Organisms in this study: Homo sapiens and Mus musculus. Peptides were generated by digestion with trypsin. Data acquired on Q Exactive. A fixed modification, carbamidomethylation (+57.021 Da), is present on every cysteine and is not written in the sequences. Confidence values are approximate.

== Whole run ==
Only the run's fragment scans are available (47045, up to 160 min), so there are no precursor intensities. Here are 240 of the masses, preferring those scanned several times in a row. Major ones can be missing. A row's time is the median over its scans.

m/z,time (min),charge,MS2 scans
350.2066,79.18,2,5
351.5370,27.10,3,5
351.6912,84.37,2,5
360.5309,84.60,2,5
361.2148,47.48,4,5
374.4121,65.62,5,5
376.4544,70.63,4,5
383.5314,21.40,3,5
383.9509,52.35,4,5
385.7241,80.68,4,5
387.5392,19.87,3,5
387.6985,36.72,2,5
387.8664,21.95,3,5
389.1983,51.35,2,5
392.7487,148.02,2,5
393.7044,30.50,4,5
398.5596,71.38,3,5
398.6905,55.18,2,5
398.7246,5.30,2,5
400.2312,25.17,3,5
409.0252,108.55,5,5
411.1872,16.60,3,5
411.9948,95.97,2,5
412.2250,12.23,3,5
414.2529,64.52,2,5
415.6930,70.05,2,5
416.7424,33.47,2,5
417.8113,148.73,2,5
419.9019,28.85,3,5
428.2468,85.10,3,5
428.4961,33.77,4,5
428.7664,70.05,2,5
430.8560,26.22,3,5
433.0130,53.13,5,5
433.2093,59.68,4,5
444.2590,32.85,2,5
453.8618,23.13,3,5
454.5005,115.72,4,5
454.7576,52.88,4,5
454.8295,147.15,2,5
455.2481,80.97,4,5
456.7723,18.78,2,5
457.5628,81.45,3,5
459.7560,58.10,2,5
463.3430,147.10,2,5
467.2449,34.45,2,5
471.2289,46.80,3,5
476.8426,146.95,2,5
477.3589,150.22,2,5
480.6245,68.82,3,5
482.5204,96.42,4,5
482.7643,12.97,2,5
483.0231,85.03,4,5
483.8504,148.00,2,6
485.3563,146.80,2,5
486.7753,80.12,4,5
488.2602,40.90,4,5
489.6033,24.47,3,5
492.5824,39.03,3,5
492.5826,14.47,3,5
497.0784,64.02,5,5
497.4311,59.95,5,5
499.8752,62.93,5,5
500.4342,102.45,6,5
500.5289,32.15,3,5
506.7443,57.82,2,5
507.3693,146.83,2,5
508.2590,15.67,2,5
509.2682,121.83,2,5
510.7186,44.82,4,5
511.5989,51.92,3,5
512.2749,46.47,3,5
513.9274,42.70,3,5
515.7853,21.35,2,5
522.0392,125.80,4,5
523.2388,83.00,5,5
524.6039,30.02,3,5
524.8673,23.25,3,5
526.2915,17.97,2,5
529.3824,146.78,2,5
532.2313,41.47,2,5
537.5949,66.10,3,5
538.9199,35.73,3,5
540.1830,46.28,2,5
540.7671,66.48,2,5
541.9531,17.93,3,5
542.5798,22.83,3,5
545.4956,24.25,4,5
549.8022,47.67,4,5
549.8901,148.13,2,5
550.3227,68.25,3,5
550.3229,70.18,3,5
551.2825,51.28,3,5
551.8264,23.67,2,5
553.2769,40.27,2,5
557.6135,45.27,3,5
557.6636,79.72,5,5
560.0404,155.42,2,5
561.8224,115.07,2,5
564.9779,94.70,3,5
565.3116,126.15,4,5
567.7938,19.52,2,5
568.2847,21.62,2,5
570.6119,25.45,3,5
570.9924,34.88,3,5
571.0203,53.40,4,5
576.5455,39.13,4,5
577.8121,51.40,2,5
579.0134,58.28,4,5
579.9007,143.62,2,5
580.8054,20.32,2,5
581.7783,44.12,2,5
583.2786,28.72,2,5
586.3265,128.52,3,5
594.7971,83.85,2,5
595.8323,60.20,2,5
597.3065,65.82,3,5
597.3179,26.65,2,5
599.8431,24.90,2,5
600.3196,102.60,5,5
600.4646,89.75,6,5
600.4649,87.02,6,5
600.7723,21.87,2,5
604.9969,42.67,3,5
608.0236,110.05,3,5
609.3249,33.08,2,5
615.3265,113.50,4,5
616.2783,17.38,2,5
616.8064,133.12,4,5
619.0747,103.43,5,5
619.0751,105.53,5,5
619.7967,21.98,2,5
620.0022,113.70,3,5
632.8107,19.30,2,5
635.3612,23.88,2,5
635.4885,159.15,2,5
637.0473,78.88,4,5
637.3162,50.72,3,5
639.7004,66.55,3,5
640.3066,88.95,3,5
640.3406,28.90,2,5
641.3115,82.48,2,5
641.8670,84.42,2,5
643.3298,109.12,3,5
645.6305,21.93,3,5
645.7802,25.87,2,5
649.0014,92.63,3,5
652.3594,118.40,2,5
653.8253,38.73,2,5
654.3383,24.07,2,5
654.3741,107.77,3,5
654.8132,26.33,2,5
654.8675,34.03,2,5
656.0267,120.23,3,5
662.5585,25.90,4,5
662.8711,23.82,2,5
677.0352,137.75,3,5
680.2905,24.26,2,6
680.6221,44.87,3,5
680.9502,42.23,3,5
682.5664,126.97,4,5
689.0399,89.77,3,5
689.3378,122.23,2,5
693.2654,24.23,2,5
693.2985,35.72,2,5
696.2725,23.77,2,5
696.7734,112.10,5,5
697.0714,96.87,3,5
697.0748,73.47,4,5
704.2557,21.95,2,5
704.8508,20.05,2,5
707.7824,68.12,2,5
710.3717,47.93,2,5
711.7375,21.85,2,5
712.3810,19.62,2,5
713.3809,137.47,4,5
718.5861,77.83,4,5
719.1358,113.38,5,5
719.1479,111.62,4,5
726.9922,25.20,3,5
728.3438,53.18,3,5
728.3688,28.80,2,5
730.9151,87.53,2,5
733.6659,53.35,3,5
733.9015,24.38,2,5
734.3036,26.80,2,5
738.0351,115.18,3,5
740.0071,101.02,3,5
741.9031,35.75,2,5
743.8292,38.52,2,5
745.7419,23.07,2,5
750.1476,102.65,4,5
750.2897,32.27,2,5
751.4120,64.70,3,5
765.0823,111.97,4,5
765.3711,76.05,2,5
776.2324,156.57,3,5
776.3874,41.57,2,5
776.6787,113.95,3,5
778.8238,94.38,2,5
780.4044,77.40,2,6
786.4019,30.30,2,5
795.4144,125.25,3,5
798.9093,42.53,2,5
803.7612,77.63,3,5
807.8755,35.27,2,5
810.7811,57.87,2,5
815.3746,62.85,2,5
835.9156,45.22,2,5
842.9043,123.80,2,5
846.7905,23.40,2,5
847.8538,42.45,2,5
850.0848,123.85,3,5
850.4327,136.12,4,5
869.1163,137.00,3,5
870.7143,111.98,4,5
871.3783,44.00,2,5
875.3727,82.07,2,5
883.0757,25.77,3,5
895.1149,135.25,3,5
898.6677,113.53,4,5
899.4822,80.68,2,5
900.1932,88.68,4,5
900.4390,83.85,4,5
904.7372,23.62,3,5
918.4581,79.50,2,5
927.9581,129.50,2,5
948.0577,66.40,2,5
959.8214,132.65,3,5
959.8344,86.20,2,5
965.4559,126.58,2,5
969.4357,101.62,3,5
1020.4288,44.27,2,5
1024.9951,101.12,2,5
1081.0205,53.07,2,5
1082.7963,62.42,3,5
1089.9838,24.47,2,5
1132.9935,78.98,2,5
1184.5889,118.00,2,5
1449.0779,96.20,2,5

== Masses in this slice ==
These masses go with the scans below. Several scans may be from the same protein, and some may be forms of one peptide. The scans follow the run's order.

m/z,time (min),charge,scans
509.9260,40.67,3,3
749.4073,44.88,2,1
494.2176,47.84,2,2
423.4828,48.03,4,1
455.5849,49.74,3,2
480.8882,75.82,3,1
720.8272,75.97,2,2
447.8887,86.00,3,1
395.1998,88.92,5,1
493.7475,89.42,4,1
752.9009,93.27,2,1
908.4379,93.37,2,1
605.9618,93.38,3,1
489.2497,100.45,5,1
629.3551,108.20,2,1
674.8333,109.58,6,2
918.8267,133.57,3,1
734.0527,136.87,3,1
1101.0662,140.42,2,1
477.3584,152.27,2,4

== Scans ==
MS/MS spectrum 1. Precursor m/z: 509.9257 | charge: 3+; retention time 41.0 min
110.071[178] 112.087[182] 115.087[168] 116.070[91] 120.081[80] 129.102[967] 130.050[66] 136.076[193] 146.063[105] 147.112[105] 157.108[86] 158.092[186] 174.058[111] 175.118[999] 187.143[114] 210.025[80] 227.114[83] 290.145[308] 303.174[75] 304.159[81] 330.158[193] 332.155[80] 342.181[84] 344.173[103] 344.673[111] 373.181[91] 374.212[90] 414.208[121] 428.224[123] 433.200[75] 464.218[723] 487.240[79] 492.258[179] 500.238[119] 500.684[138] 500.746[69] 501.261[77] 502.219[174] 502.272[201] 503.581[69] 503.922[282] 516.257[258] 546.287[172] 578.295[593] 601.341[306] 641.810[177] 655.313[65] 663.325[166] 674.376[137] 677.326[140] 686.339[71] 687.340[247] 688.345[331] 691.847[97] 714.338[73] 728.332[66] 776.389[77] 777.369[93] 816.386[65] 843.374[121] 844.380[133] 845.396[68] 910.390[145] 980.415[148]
Assignments:
- 175.12: y1 +R
- 303.17: y3 +GA
- 374.21: y4 +A
- 502.27: y6 +GA
- 601.34: y7 +V
- 845.40: y9 +ED
- 501.26: y10^2+ +R
- 578.30: y12^2+ +PG
- 130.05: b1 +(ac)-S
- 373.18: b3 +SR
- 342.18: b6^2+ +PGR
- 464.22: b8^2+ +ED
- 641.81: b13^2+
- 677.33: b14^2+ +A
- 157.11: y1-H2O
- 158.09: y1-NH3
- 428.22: y5-NH3
- 414.21: y9-H2O^2+
- 492.26: y10-H2O^2+
- 910.39: b8-NH3
- 503.92: p-H2O^3+
- 112.09: imm(R-NH3)
Peptide call: (ac)-SSRPGREDVGAAGAR (99%)

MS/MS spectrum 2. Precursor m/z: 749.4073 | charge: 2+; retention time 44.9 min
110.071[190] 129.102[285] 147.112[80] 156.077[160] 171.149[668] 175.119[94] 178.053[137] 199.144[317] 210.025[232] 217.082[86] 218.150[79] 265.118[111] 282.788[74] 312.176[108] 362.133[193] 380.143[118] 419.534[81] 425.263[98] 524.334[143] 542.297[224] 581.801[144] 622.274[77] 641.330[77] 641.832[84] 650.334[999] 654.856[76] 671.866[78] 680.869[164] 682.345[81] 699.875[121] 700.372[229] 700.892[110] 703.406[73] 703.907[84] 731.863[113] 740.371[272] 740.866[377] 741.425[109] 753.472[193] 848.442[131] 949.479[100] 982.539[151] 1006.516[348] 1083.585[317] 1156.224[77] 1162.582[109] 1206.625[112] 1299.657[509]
Assignments:
- 156.08: y1 +H
- 312.18: y2 +R
- 425.26: y3 +L
- 524.33: y4 +V
- 753.47: y6 +TK
- 982.54: y8 +ND
- 1083.59: y9 +T
- 542.30: y9^2+
- 1299.66: y11 +SE
- 650.33: y11^2+
- 699.88: y12^2+ +V
- 199.14: b2 +VV
- 671.87: b12^2+
- 641.33: y11-H2O^2+
- 641.83: y11-NH3^2+
- 171.15: a2
- 217.08: internal SE
- 110.07: imm(H)
Peptide call: VVSETNDTKVLRH (99%)

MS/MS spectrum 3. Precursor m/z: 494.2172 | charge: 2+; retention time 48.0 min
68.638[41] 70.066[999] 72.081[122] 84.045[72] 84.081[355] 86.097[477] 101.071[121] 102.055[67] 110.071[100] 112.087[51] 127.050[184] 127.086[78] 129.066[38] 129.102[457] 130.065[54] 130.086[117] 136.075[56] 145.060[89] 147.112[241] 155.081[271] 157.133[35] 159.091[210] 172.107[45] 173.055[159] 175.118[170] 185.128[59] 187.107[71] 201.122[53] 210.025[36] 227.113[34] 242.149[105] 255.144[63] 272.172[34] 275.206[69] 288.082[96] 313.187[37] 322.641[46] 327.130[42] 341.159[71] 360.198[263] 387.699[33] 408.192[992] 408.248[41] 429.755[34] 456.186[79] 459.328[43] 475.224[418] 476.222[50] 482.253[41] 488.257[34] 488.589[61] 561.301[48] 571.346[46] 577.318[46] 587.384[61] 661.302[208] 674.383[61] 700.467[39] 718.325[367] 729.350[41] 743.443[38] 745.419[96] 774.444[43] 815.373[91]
Assignments:
- 175.12: y1 +R
- 360.20: y3 +GQ
- 475.22: y4 +N(deam)
- 661.30: y5 +W
- 718.33: y6 +G
- 815.37: y7 +P
- 408.19: y7^2+
- 173.06: b2 +GD
- 327.13: b4 +PG
- 322.64: y5-NH3^2+
- 145.06: a2
- 127.09: internal PG-CO
- 155.08: internal PG
- 341.16: internal PGW
- 456.19: internal DPGW
- 70.07: imm(P)
- 84.05: imm(Q-NH3)
- 101.07: imm(Q)
- 112.09: imm(R-NH3)
- 159.09: imm(W)
Peptide call: GDPGWN(deam)GQR (99%)

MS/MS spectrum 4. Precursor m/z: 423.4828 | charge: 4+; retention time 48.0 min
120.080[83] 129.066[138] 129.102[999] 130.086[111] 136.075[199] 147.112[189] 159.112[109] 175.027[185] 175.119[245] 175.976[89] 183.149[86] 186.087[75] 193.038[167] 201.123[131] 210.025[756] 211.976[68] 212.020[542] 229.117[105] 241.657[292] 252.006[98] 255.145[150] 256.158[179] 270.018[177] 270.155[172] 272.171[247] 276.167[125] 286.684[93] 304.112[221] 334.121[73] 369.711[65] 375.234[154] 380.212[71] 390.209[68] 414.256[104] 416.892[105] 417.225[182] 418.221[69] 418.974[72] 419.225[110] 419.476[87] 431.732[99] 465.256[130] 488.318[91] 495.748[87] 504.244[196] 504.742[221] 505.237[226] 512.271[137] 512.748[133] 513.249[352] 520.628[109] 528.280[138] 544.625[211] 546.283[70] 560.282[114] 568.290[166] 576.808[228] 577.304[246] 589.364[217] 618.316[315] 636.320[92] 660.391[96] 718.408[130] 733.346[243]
Assignments:
- 175.12: y1 +R
- 286.68: y4^2+ +LQR
- 528.28: y8^2+
- 576.81: y9^2+ +P
- 512.27: y12^3+ +PRE
- 270.16: b4^2+
- 431.73: b7^2+ +PPE
- 560.28: b9^2+ +QE
- 568.29: y9-NH3^2+
- 418.97: p-H2O^4+
- 419.23: p-NH3^4+
- 419.48: p-NH3^4+ isotope
Peptide call: RPREPPEQELQRR (90%)

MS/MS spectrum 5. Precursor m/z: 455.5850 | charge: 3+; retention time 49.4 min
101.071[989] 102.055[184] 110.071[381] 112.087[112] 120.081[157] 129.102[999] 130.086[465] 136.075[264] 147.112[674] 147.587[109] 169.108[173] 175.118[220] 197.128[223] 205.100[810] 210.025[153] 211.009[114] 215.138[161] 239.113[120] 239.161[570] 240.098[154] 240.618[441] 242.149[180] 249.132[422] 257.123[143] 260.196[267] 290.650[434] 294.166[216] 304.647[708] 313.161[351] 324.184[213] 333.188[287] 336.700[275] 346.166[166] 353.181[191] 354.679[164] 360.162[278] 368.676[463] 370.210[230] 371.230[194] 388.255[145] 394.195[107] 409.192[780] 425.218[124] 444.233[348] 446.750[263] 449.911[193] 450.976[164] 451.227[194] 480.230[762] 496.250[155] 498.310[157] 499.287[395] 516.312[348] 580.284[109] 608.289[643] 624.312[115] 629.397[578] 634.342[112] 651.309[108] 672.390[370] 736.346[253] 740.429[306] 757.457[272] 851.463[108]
Assignments:
- 147.11: y1 +K
- 260.20: y2 +L
- 388.26: y3 +Q
- 516.31: y4 +Q
- 629.40: y5 +L
- 757.46: y6 +Q
- 294.17: b2 +RH
- 147.59: b2^2+
- 409.19: b3 +D
- 205.10: b3^2+
- 480.23: b4 +A
- 240.62: b4^2+
- 608.29: b5 +Q
- 304.65: b5^2+
- 736.35: b6 +Q
- 368.68: b6^2+
- 425.22: b7^2+ +L
- 129.10: y1-H2O
- 130.09: y1-NH3
- 371.23: y3-NH3
- 499.29: y4-NH3
- 740.43: y6-NH3
- 360.16: b6-NH3^2+
- 449.91: p-NH3^3+
- 242.15: internal QL
- 257.12: internal QQ
- 370.21: internal QQL
- 101.07: imm(Q)
- 110.07: imm(H)
- 112.09: imm(R-NH3)
Peptide call: RHDAQQLQQLK (99%)

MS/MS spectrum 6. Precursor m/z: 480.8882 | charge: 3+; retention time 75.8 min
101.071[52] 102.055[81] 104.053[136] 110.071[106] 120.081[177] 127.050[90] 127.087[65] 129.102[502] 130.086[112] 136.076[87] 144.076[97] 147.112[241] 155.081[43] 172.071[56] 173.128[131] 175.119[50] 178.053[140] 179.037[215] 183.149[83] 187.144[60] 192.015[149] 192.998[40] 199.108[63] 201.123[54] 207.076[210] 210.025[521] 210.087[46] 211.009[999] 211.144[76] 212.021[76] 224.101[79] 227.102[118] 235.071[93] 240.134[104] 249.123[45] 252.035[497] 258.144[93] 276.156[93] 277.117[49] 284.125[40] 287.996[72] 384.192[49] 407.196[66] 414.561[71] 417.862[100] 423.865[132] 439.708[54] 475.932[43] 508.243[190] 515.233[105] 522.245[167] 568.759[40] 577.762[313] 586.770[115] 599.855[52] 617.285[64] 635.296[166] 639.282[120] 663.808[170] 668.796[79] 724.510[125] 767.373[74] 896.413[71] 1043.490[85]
Assignments:
- 147.11: y1 +K
- 276.16: y2 +E
- 407.20: y3 +M
- 508.24: y4 +T
- 639.28: y5 +M
- 767.37: y6 +K
- 384.19: y6^2+
- 896.41: y7 +E
- 1043.49: y8 +F
- 522.25: y8^2+
- 586.77: y9^2+ +E
- 635.30: y10^2+ +P
- 423.87: y10^3+
- 663.81: y11^2+ +G
- 172.07: b2 +NG
- 129.10: y1-H2O
- 130.09: y1-NH3
- 258.14: y2-H2O
- 439.71: y7-H2O^2+
- 577.76: y9-H2O^2+
- 144.08: a2
- 284.13: internal GPE
- 102.06: imm(E)
- 104.05: imm(M)
- 120.08: imm(F)
Peptide call: NGPEFEKMTMEK (99%)

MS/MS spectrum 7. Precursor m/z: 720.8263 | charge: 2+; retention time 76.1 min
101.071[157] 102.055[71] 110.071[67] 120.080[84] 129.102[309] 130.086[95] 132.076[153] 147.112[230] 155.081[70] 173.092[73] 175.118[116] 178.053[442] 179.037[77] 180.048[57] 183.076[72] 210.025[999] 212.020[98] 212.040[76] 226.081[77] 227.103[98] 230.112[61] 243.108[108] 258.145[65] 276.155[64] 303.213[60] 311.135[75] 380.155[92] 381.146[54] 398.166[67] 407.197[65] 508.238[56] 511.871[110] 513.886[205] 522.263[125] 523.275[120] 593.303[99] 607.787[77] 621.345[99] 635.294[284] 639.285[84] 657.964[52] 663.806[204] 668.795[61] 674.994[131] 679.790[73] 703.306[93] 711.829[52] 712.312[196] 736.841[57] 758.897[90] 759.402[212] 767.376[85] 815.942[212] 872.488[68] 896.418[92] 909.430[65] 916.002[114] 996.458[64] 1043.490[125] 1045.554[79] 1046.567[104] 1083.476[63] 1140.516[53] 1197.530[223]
Same neutral mass as scan 6, in a different charge state and at about the same time. Recurring here: that scan's y3, y4, y5, y6, y7, y8, y10^2+ and y11^2+.
Assignments:
- 147.11: y1 +K
- 276.16: y2 +E
- 407.20: y3 +M
- 508.24: y4 +T
- 639.29: y5 +M
- 767.38: y6 +K
- 896.42: y7 +E
- 1043.49: y8 +F
- 635.29: y10^2+ +PE
- 663.81: y11^2+ +G
- 398.17: b4
- 129.10: y1-H2O
- 130.09: y1-NH3
- 258.15: y2-H2O
- 380.16: b4-H2O
- 712.31: p-NH3^2+
- 102.06: imm(E)
- 120.08: imm(F)
Peptide call: NGPEFEKMTMEK (99%)

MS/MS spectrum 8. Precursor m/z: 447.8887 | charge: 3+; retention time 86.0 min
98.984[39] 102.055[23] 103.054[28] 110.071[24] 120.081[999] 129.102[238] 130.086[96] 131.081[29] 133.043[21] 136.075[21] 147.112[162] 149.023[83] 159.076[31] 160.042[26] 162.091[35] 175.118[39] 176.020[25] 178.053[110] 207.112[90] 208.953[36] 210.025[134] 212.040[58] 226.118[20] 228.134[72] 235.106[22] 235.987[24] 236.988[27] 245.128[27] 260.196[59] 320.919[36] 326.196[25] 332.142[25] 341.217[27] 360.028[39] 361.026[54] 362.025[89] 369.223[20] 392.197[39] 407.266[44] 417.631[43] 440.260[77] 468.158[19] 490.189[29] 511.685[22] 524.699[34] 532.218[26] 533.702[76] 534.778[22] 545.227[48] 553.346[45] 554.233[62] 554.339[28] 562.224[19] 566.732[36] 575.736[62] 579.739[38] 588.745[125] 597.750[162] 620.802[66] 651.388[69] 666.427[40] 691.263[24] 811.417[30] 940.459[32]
Assignments:
- 147.11: y1 +K
- 260.20: y2 +I
- 407.27: y3 +F
- 554.34: y4 +F
- 651.39: y5 +P
- 326.20: y5^2+
- 811.42: y6 +C
- 940.46: y7 +E
- 534.78: y8^2+ +K
- 620.80: y10^2+ +GD
- 159.08: b2 +TG
- 691.26: b6
- 129.10: y1-H2O
- 130.09: y1-NH3
- 131.08: a2
- 245.13: internal PF
- 392.20: internal PFF
- 102.06: imm(E)
- 120.08: imm(F)
- 133.04: imm(C(cam))
Peptide call: TGDKECPFFIK (99%)

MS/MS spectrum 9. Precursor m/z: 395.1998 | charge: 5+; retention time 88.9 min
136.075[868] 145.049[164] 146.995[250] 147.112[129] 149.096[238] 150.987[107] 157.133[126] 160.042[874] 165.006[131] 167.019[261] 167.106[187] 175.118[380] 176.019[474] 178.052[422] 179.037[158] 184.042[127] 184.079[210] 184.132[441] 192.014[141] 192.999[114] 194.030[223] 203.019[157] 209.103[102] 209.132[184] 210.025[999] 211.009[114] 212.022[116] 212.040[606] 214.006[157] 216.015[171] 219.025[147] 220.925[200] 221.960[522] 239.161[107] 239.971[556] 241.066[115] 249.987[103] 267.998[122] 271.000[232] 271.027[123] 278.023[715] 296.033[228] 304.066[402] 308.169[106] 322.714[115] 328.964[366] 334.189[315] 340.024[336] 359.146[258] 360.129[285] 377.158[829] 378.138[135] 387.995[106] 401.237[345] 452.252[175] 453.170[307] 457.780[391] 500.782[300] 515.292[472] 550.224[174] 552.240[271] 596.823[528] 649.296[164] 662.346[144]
Assignments:
- 175.12: y1 +R
- 209.13: y3^2+ +NK
- 401.24: y6^2+ +IRD
- 457.78: y7^2+ +I
- 515.29: y8^2+ +D
- 596.82: y9^2+ +Y
- 662.35: y10^2+ +M
- 308.17: b3 +VAH
- 552.24: b5 +ED
- 649.30: b6 +P
- 453.17: internal AHED
- 136.08: imm(Y)
Peptide call: VAHEDPMYDIIRDNKR (99%)

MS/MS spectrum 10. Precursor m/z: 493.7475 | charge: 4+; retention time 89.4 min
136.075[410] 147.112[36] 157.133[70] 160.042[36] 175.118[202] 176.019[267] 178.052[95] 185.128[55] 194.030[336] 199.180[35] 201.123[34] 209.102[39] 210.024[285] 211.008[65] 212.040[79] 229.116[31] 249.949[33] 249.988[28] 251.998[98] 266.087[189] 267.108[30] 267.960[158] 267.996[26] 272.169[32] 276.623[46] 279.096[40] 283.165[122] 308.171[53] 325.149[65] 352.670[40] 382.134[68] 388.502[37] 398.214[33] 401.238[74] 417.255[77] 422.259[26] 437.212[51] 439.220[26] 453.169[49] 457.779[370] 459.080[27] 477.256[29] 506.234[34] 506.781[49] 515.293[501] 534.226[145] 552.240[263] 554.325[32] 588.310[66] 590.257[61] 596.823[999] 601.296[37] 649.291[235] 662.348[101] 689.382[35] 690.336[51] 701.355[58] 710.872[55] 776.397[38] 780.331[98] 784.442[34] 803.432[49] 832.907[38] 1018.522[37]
Same neutral mass as scan 9, at another charge. Recurring here: scan 9's b5, b6, y1, y6^2+, y7^2+, y8^2+, y9^2+ and y10^2+.
Assignments:
- 175.12: y1 +R
- 417.26: y3 +NK
- 401.24: y6^2+ +IRD
- 457.78: y7^2+ +I
- 515.29: y8^2+ +D
- 596.82: y9^2+ +Y
- 398.21: y9^3+
- 662.35: y10^2+ +M
- 710.87: y11^2+ +P
- 832.91: y13^2+ +ED
- 601.30: y14^3+ +H
- 308.17: b3 +VAH
- 437.21: b4 +E
- 552.24: b5 +D
- 276.62: b5^2+
- 649.29: b6 +P
- 325.15: b6^2+
- 780.33: b7 +M
- 784.44: y6-NH3
- 506.78: y8-NH3^2+
- 588.31: y9-NH3^2+
- 534.23: b5-H2O
- 201.12: internal DI-CO
- 209.10: internal AH
- 229.12: internal DI
- 267.11: internal HE
- 279.10: internal YD
- 382.13: internal HED
- 453.17: internal AHED
- 136.08: imm(Y)
Peptide call: VAHEDPMYDIIRDNKR (99%)

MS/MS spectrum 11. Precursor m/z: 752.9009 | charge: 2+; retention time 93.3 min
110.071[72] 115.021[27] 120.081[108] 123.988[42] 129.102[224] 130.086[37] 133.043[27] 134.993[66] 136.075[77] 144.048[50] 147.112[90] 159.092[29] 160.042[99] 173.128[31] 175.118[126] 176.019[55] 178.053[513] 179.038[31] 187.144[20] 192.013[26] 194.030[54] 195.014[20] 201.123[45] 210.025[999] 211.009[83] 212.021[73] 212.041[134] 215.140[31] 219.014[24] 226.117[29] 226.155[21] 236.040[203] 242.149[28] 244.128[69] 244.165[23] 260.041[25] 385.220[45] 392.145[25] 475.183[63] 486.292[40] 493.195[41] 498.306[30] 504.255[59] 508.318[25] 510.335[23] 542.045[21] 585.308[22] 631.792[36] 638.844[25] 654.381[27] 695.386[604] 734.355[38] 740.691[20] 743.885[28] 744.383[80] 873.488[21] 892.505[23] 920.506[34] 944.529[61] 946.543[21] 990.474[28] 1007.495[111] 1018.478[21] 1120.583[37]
Assignments:
- 175.12: y1 +R
- 585.31: y5
- 1007.50: y9
- 504.26: y9^2+
- 1120.58: y10 +L
- 638.84: y11^2+ +R
- 695.39: y12^2+ +I
- 385.22: b3 +DIR
- 498.31: b4 +L
- 920.51: b8
- 990.47: y9-NH3
- 201.12: a2
- 892.51: a8
- 743.89: p-H2O^2+
- 744.38: p-NH3^2+
Peptide call: DIRLPPPMPPSER (99%)

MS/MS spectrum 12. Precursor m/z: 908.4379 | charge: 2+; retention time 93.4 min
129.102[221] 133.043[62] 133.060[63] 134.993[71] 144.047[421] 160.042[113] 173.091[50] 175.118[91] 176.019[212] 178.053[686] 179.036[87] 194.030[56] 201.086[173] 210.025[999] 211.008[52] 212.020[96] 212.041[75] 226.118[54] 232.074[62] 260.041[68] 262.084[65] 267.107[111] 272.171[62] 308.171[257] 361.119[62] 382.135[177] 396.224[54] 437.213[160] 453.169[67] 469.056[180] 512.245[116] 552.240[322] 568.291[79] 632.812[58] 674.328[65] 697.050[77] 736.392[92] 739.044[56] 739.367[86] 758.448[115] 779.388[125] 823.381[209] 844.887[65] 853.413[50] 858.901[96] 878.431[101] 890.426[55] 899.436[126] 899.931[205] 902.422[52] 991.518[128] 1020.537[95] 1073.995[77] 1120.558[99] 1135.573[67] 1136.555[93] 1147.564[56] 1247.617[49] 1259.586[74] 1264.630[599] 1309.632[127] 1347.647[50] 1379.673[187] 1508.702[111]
Against scan 10, this peptide measures about 156.10 Da lighter. Recurring here: scan 10's b3, b4 and b5.
Assignments:
- 758.45: y6
- 1264.63: y10
- 1508.70: y12 +ED
- 823.38: y13^2+ +H
- 858.90: y14^2+ +A
- 308.17: b3 +VAH
- 437.21: b4 +E
- 552.24: b5 +D
- 129.10: y1-H2O
- 899.44: p-H2O^2+
- 382.14: internal HED
- 453.17: internal AHED
- 899.93: p-H2O^2+ isotope
Peptide call: VAHEDPMYDIIRDNK (90%)

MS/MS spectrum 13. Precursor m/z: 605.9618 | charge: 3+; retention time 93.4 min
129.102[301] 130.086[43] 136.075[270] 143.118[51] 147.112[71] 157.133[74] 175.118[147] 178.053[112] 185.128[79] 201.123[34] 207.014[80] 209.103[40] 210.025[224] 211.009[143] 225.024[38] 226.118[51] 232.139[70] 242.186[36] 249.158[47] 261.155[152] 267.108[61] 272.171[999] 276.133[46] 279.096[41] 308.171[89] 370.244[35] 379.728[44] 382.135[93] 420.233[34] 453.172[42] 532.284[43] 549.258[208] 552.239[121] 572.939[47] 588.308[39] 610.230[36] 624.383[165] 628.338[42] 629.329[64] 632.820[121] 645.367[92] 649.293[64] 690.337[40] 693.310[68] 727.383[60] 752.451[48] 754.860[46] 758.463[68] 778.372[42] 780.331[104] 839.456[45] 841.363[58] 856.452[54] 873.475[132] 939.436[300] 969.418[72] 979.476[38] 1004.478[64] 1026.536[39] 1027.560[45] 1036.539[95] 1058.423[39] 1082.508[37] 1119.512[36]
Relative to scan 10, this peptide measures about 156.10 Da lighter. The peaks in common include that scan's b3, b5, b6 and b7. Moved by the same mass, divided by the ion's charge: that scan's y3 to 261.16 (y2 here), y7^2+ to 379.73 (y6^2+ here), y11^2+ to 632.82 (y10^2+ here), y13^2+ to 754.86 (y12^2+ here), y14^3+ to 549.26 (y13^3+ here).
Assignments:
- 147.11: y1 +K
- 261.16: y2 +N
- 532.28: y4 +RD
- 645.37: y5 +I
- 379.73: y6^2+ +I
- 873.48: y7 +D
- 1036.54: y8 +Y
- 632.82: y10^2+ +PM
- 690.34: y11^2+ +D
- 754.86: y12^2+ +E
- 549.26: y13^3+ +H
- 572.94: y14^3+ +A
- 308.17: b3 +VAH
- 552.24: b5 +ED
- 649.29: b6 +P
- 780.33: b7 +M
- 1058.42: b9 +YD
- 129.10: y1-H2O
- 130.09: y1-NH3
- 628.34: y5-NH3
- 856.45: y7-NH3
- 143.12: a2
- 382.14: internal HED
- 453.17: internal AHED
- 136.08: imm(Y)
Peptide call: VAHEDPMYDIIRDNK (99%)
Apparently also in the isolation window: KLQFFCDPR, 2+, precursor 605.81. Ions: y1 175.12, b2 242.19, y2 272.17, b3 370.24, y6 841.36, b7 939.44, y7 969.42, y8 1082.51

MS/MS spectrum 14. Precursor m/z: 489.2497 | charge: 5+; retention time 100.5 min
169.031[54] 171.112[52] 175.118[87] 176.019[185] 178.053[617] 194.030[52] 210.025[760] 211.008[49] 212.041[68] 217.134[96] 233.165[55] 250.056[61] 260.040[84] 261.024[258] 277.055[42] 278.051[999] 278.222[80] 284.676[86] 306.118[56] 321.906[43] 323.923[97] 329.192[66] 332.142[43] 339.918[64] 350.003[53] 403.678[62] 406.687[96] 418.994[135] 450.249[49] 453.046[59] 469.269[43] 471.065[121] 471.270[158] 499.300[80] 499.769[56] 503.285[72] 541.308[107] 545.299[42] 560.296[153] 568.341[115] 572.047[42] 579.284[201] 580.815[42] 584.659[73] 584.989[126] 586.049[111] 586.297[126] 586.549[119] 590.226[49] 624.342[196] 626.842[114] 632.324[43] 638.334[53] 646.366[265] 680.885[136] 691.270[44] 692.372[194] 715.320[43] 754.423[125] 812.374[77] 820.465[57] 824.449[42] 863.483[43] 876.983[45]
Assignments:
- 175.12: y1 +R
- 450.25: y3 +QF
- 579.28: y4 +E
- 692.37: y5 +L
- 820.47: y6 +K
- 560.30: y9^2+ +GNQ
- 624.34: y10^2+ +K
- 680.89: y11^2+ +I
- 754.42: y12^2+ +F
- 503.29: y12^3+
- 584.66: y14^3+ +PF
- 691.27: b6
- 584.99: y14^3+ isotope
Peptide call: TGDKECPFFIKGNQKLEQFR (99%)

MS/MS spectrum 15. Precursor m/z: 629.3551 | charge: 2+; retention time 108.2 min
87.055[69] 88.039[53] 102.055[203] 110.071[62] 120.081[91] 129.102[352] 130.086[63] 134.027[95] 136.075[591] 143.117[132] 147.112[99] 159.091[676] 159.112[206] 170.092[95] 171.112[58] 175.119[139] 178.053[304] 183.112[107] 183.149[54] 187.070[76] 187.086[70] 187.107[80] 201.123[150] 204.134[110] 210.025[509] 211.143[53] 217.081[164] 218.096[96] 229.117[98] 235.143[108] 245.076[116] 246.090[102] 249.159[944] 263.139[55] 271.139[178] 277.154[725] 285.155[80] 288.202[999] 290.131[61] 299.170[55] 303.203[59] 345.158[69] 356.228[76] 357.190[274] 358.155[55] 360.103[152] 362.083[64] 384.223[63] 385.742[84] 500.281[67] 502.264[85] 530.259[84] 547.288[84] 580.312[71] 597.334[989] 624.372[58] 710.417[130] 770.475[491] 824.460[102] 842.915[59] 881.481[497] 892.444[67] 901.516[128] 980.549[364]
Assignments:
- 175.12: y1 +R
- 288.20: y2 +I
- 500.28: y4 +PD
- 597.33: y5 +P
- 299.17: y5^2+
- 710.42: y6 +L
- 824.46: y7 +N
- 881.48: y8 +G
- 980.55: y9 +V
- 277.15: b2 +IY
- 547.29: b5 +VGN
- 580.31: y5-NH3
- 530.26: b5-NH3
- 249.16: a2
- 183.15: internal LP-CO
- 201.12: internal DI-CO
- 211.14: internal LP
- 229.12: internal DI
- 235.14: internal YV-CO
- 263.14: internal YV
- 271.14: internal VGN
- 285.16: internal GNL
- 384.22: internal VGNL
- 87.06: imm(N)
- 88.04: imm(D)
- 136.08: imm(Y)
Peptide call: IYVGNLPPDIR at M+1 (90%)

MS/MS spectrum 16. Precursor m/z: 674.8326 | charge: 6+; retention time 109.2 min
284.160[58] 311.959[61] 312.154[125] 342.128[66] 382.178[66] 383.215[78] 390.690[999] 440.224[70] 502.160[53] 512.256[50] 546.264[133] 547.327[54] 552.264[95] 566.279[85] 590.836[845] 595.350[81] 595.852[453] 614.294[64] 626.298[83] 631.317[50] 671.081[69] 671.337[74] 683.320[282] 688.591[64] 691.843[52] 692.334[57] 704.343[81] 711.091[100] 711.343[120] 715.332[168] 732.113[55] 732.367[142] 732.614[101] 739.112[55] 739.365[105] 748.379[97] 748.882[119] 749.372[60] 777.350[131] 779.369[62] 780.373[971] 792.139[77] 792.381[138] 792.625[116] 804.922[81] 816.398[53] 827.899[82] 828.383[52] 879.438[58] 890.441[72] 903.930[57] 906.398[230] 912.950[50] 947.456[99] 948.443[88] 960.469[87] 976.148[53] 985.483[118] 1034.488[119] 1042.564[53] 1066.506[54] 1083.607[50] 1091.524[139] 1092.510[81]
Assignments:
- 383.22: y3 +HAR
- 512.26: y4 +E
- 626.30: y5 +N
- 683.32: y6 +G
- 780.37: y7 +P
- 390.69: y7^2+
- 879.44: y8 +V
- 440.22: y8^2+
- 1091.52: y10 +PD
- 546.26: y10^2+
- 614.29: b5
- 777.35: b6 +Y
- 906.40: b7 +E
- 1034.49: b8 +K
- 566.28: b9^2+ +P
- 691.84: b12^2+ +PPG
- 748.38: b13^2+ +L
- 804.92: b14^2+ +I
- 947.46: b24^3+
- 382.18: y7-NH3^2+
- 312.15: internal PDV
- 342.13: internal PED
- 502.16: internal PEDC
- 748.88: b13^2+ isotope
Peptide call: HLESFYEKPPPGLIKEDETKPEDCIPDVPGNEHAR (90%)

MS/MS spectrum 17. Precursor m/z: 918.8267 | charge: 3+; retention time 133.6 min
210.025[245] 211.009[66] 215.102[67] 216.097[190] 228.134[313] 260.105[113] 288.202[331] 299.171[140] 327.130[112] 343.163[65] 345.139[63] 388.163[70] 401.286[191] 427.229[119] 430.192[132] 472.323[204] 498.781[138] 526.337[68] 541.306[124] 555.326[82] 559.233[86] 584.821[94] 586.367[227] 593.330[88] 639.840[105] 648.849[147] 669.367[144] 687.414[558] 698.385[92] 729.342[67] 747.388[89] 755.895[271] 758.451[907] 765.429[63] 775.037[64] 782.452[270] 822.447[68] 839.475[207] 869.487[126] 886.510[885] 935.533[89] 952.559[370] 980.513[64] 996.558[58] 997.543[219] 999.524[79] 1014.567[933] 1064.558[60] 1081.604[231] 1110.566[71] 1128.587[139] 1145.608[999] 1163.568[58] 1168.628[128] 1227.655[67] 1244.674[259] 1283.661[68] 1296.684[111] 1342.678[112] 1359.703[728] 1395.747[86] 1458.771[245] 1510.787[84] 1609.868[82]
Assignments:
- 288.20: y2 +LR
- 401.29: y3 +I
- 472.32: y4 +A
- 586.37: y5 +N
- 687.41: y6 +T
- 758.45: y7 +A
- 886.51: y8 +Q
- 1014.57: y9 +Q
- 1145.61: y10 +M
- 1244.67: y11 +V
- 1359.70: y12 +D
- 1458.77: y13 +V
- 228.13: b2 +IN
- 299.17: b3 +A
- 427.23: b4 +Q
- 555.33: b5 +K
- 669.37: b6 +N
- 782.45: b7 +L
- 839.48: b8 +G
- 952.56: b9 +I
- 1081.60: b10 +E
- 541.31: b10^2+
- 1168.63: b11 +S
- 584.82: b11^2+
- 1296.68: b12 +Q
- 648.85: b12^2+
- 1395.75: b13 +V
- 698.39: b13^2+
- 1510.79: b14 +D
- 755.90: b14^2+
- 1609.87: b15 +V
- 869.49: y8-NH3
- 996.56: y9-H2O
- 997.54: y9-NH3
- 498.78: y9-H2O^2+
- 1128.59: y10-NH3
- 1227.66: y11-NH3
- 1342.68: y12-NH3
- 765.43: b7-NH3
- 822.45: b8-NH3
- 935.53: b9-NH3
- 639.84: b12-H2O^2+
- 747.39: b14-NH3^2+
- 215.10: internal VD
- 216.10: internal SQ
- 260.11: internal MQ
- 327.13: internal ESQ-H2O
- 343.16: internal QVD
- 345.14: internal ESQ
- 388.16: internal MQQ
- 430.19: internal SQVD
Peptide call: INAQKNLGIESQVDVMQQATNAILR (99%)

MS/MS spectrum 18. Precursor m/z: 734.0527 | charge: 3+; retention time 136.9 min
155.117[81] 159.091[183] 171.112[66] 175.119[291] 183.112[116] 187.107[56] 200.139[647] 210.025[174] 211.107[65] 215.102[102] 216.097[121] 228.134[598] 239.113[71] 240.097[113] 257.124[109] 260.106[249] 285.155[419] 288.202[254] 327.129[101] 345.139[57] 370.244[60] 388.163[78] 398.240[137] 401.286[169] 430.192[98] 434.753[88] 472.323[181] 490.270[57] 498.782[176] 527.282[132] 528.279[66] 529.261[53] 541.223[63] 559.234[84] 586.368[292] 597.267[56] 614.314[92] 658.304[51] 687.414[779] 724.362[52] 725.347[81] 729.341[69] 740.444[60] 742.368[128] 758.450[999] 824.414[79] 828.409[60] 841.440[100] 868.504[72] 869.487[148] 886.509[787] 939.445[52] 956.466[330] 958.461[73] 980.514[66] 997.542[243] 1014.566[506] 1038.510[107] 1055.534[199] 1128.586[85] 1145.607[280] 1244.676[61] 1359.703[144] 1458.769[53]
Relative to scan 17, the neutral mass is about 554.32 Da lighter. Recurring here: that scan's y6, y7, y8, y9, y10, y11, y12 and y13. Shifted by that mass: scan 17's b7 to 228.13 (b2 here), b8 to 285.16 (b3 here), b9 to 398.24 (b4 here), b10 to 527.28 (b5 here), b11 to 614.31 (b6 here).
Assignments:
- 175.12: y1 +R
- 288.20: y2 +L
- 401.29: y3 +I
- 472.32: y4 +A
- 586.37: y5 +N
- 687.41: y6 +T
- 758.45: y7 +A
- 886.51: y8 +Q
- 1014.57: y9 +Q
- 1145.61: y10 +M
- 1244.68: y11 +V
- 1359.70: y12 +D
- 1458.77: y13 +V
- 228.13: b2 +NL
- 285.16: b3 +G
- 398.24: b4 +I
- 527.28: b5 +E
- 614.31: b6 +S
- 742.37: b7 +Q
- 841.44: b8 +V
- 956.47: b9 +D
- 1055.53: b10 +V
- 740.44: y7-H2O
- 868.50: y8-H2O
- 869.49: y8-NH3
- 434.75: y8-H2O^2+
- 997.54: y9-NH3
- 498.78: y9-H2O^2+
- 1128.59: y10-NH3
- 211.11: b2-NH3
- 724.36: b7-H2O
- 725.35: b7-NH3
- 824.41: b8-NH3
- 939.45: b9-NH3
- 1038.51: b10-NH3
- 200.14: a2
- 370.24: a4
- 171.11: internal LG
- 187.11: internal VD-CO
- 215.10: internal VD
- 216.10: internal SQ
- 257.12: internal QQ
- 260.11: internal MQ
- 327.13: internal ESQ-H2O
- 345.14: internal ESQ
- 388.16: internal MQQ
- 430.19: internal SQVD
Peptide call: NLGIESQVDVMQQATNAILR (99%)

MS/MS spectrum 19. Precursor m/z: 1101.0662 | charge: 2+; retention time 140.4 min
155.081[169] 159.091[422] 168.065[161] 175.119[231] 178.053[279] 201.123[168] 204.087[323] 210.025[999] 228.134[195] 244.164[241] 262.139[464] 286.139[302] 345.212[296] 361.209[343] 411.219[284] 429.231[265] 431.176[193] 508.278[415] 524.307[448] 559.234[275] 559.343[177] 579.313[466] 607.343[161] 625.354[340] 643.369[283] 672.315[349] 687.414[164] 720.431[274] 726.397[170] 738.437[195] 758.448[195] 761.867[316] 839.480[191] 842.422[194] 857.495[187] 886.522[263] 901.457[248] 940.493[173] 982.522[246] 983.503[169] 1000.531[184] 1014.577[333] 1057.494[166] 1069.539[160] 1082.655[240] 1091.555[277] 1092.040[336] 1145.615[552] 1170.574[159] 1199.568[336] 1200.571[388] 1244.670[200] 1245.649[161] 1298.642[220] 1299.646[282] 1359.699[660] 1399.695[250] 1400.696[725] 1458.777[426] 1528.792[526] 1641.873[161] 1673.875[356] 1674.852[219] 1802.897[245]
Against scan 18, this peptide measures about 0.98 Da heavier. Recurring here: that scan's y6, y7, y8, y9, y10, y11, y12 and y13. Shifted by that mass: scan 18's b3 to 286.14, b8 to 842.42.
Assignments:
- 175.12: y1 +R
- 687.41: y6
- 758.45: y7 +A
- 886.52: y8 +Q
- 1014.58: y9 +Q
- 1145.62: y10 +M
- 1244.67: y11 +V
- 1359.70: y12 +D
- 1458.78: y13 +V
- 1673.88: y15 +SQ
- 1802.90: y16 +E
- 286.14: b3 +N(deam)LG
- 842.42: b8
- 201.12: a2
- 1092.04: p-H2O^2+
Peptide call: N(deam)LGIESQVDVMQQATNAILR (65%)

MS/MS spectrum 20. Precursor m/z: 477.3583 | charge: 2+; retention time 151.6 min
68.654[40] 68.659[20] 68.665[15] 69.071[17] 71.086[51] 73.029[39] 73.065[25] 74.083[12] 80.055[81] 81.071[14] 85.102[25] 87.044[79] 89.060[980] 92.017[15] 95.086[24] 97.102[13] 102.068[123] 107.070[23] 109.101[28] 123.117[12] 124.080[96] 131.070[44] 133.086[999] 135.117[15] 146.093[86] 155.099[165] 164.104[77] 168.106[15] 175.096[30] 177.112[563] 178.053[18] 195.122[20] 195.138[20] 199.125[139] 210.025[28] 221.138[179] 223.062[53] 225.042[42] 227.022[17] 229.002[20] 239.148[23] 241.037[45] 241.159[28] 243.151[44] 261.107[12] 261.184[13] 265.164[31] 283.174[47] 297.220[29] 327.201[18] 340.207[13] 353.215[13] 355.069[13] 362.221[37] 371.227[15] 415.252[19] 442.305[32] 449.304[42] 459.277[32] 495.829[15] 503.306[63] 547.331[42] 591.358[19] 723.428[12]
Assignments: no ion series assigned
Peptide call: no confident match

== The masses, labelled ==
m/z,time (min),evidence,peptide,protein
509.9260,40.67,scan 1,(ac)-SSRPGREDVGAAGAR,RP9
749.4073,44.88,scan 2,VVSETNDTKVLRH,KRT18 (or a close relative)
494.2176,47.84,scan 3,GDPGWN(deam)GQR,CHERP
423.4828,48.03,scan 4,RPREPPEQELQRR,RP9
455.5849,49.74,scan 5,RHDAQQLQQLK,RP9
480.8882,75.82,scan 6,NGPEFEKMTMEK,CHERP
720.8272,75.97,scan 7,NGPEFEKMTMEK,CHERP
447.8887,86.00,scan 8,TGDKECPFFIK,RP9
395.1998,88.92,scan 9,VAHEDPMYDIIRDNKR,RP9
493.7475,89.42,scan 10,VAHEDPMYDIIRDNKR,RP9
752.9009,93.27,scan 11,DIRLPPPMPPSER,CHERP
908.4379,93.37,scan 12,VAHEDPMYDIIRDNK,RP9
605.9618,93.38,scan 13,VAHEDPMYDIIRDNK,RP9
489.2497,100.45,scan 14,TGDKECPFFIKGNQKLEQFR,RP9
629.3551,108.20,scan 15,IYVGNLPPDIR at M+1,SRSF1
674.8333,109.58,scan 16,HLESFYEKPPPGLIKEDETKPEDCIPDVPGNEHAR,RP9
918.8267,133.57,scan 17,INAQKNLGIESQVDVMQQATNAILR,Ddx46
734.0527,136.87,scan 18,NLGIESQVDVMQQATNAILR,Ddx46
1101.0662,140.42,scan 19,N(deam)LGIESQVDVMQQATNAILR (uncertain),"Ddx46, if the peptide is right"
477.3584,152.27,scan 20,"likely an ethoxylated polymer, one of a series with steps of C2H4O",-

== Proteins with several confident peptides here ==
- Scans 1, 4, 5, 8, 9, 10, 12, 13, 14 and 16: 8 peptides of Retinitis pigmentosa 9 protein (RP9, Q8TA86). These scans cover residues 2-29, 36-81 and 115-150 of its 221 residues.
- Scans 3, 6, 7 and 11: 3 peptides of Calcium homeostasis endoplasmic reticulum protein (CHERP, Q8IWX8). These scans cover residues 26-37, 468-476 and 673-685 of its 916 residues.
- Scans 17 and 18: 2 peptides of Probable ATP-dependent RNA helicase DDX46 (Ddx46, Q569Z5, Mus musculus). These scans cover residues 859-883 of its 1032 residues. Scan 19 may belong here too.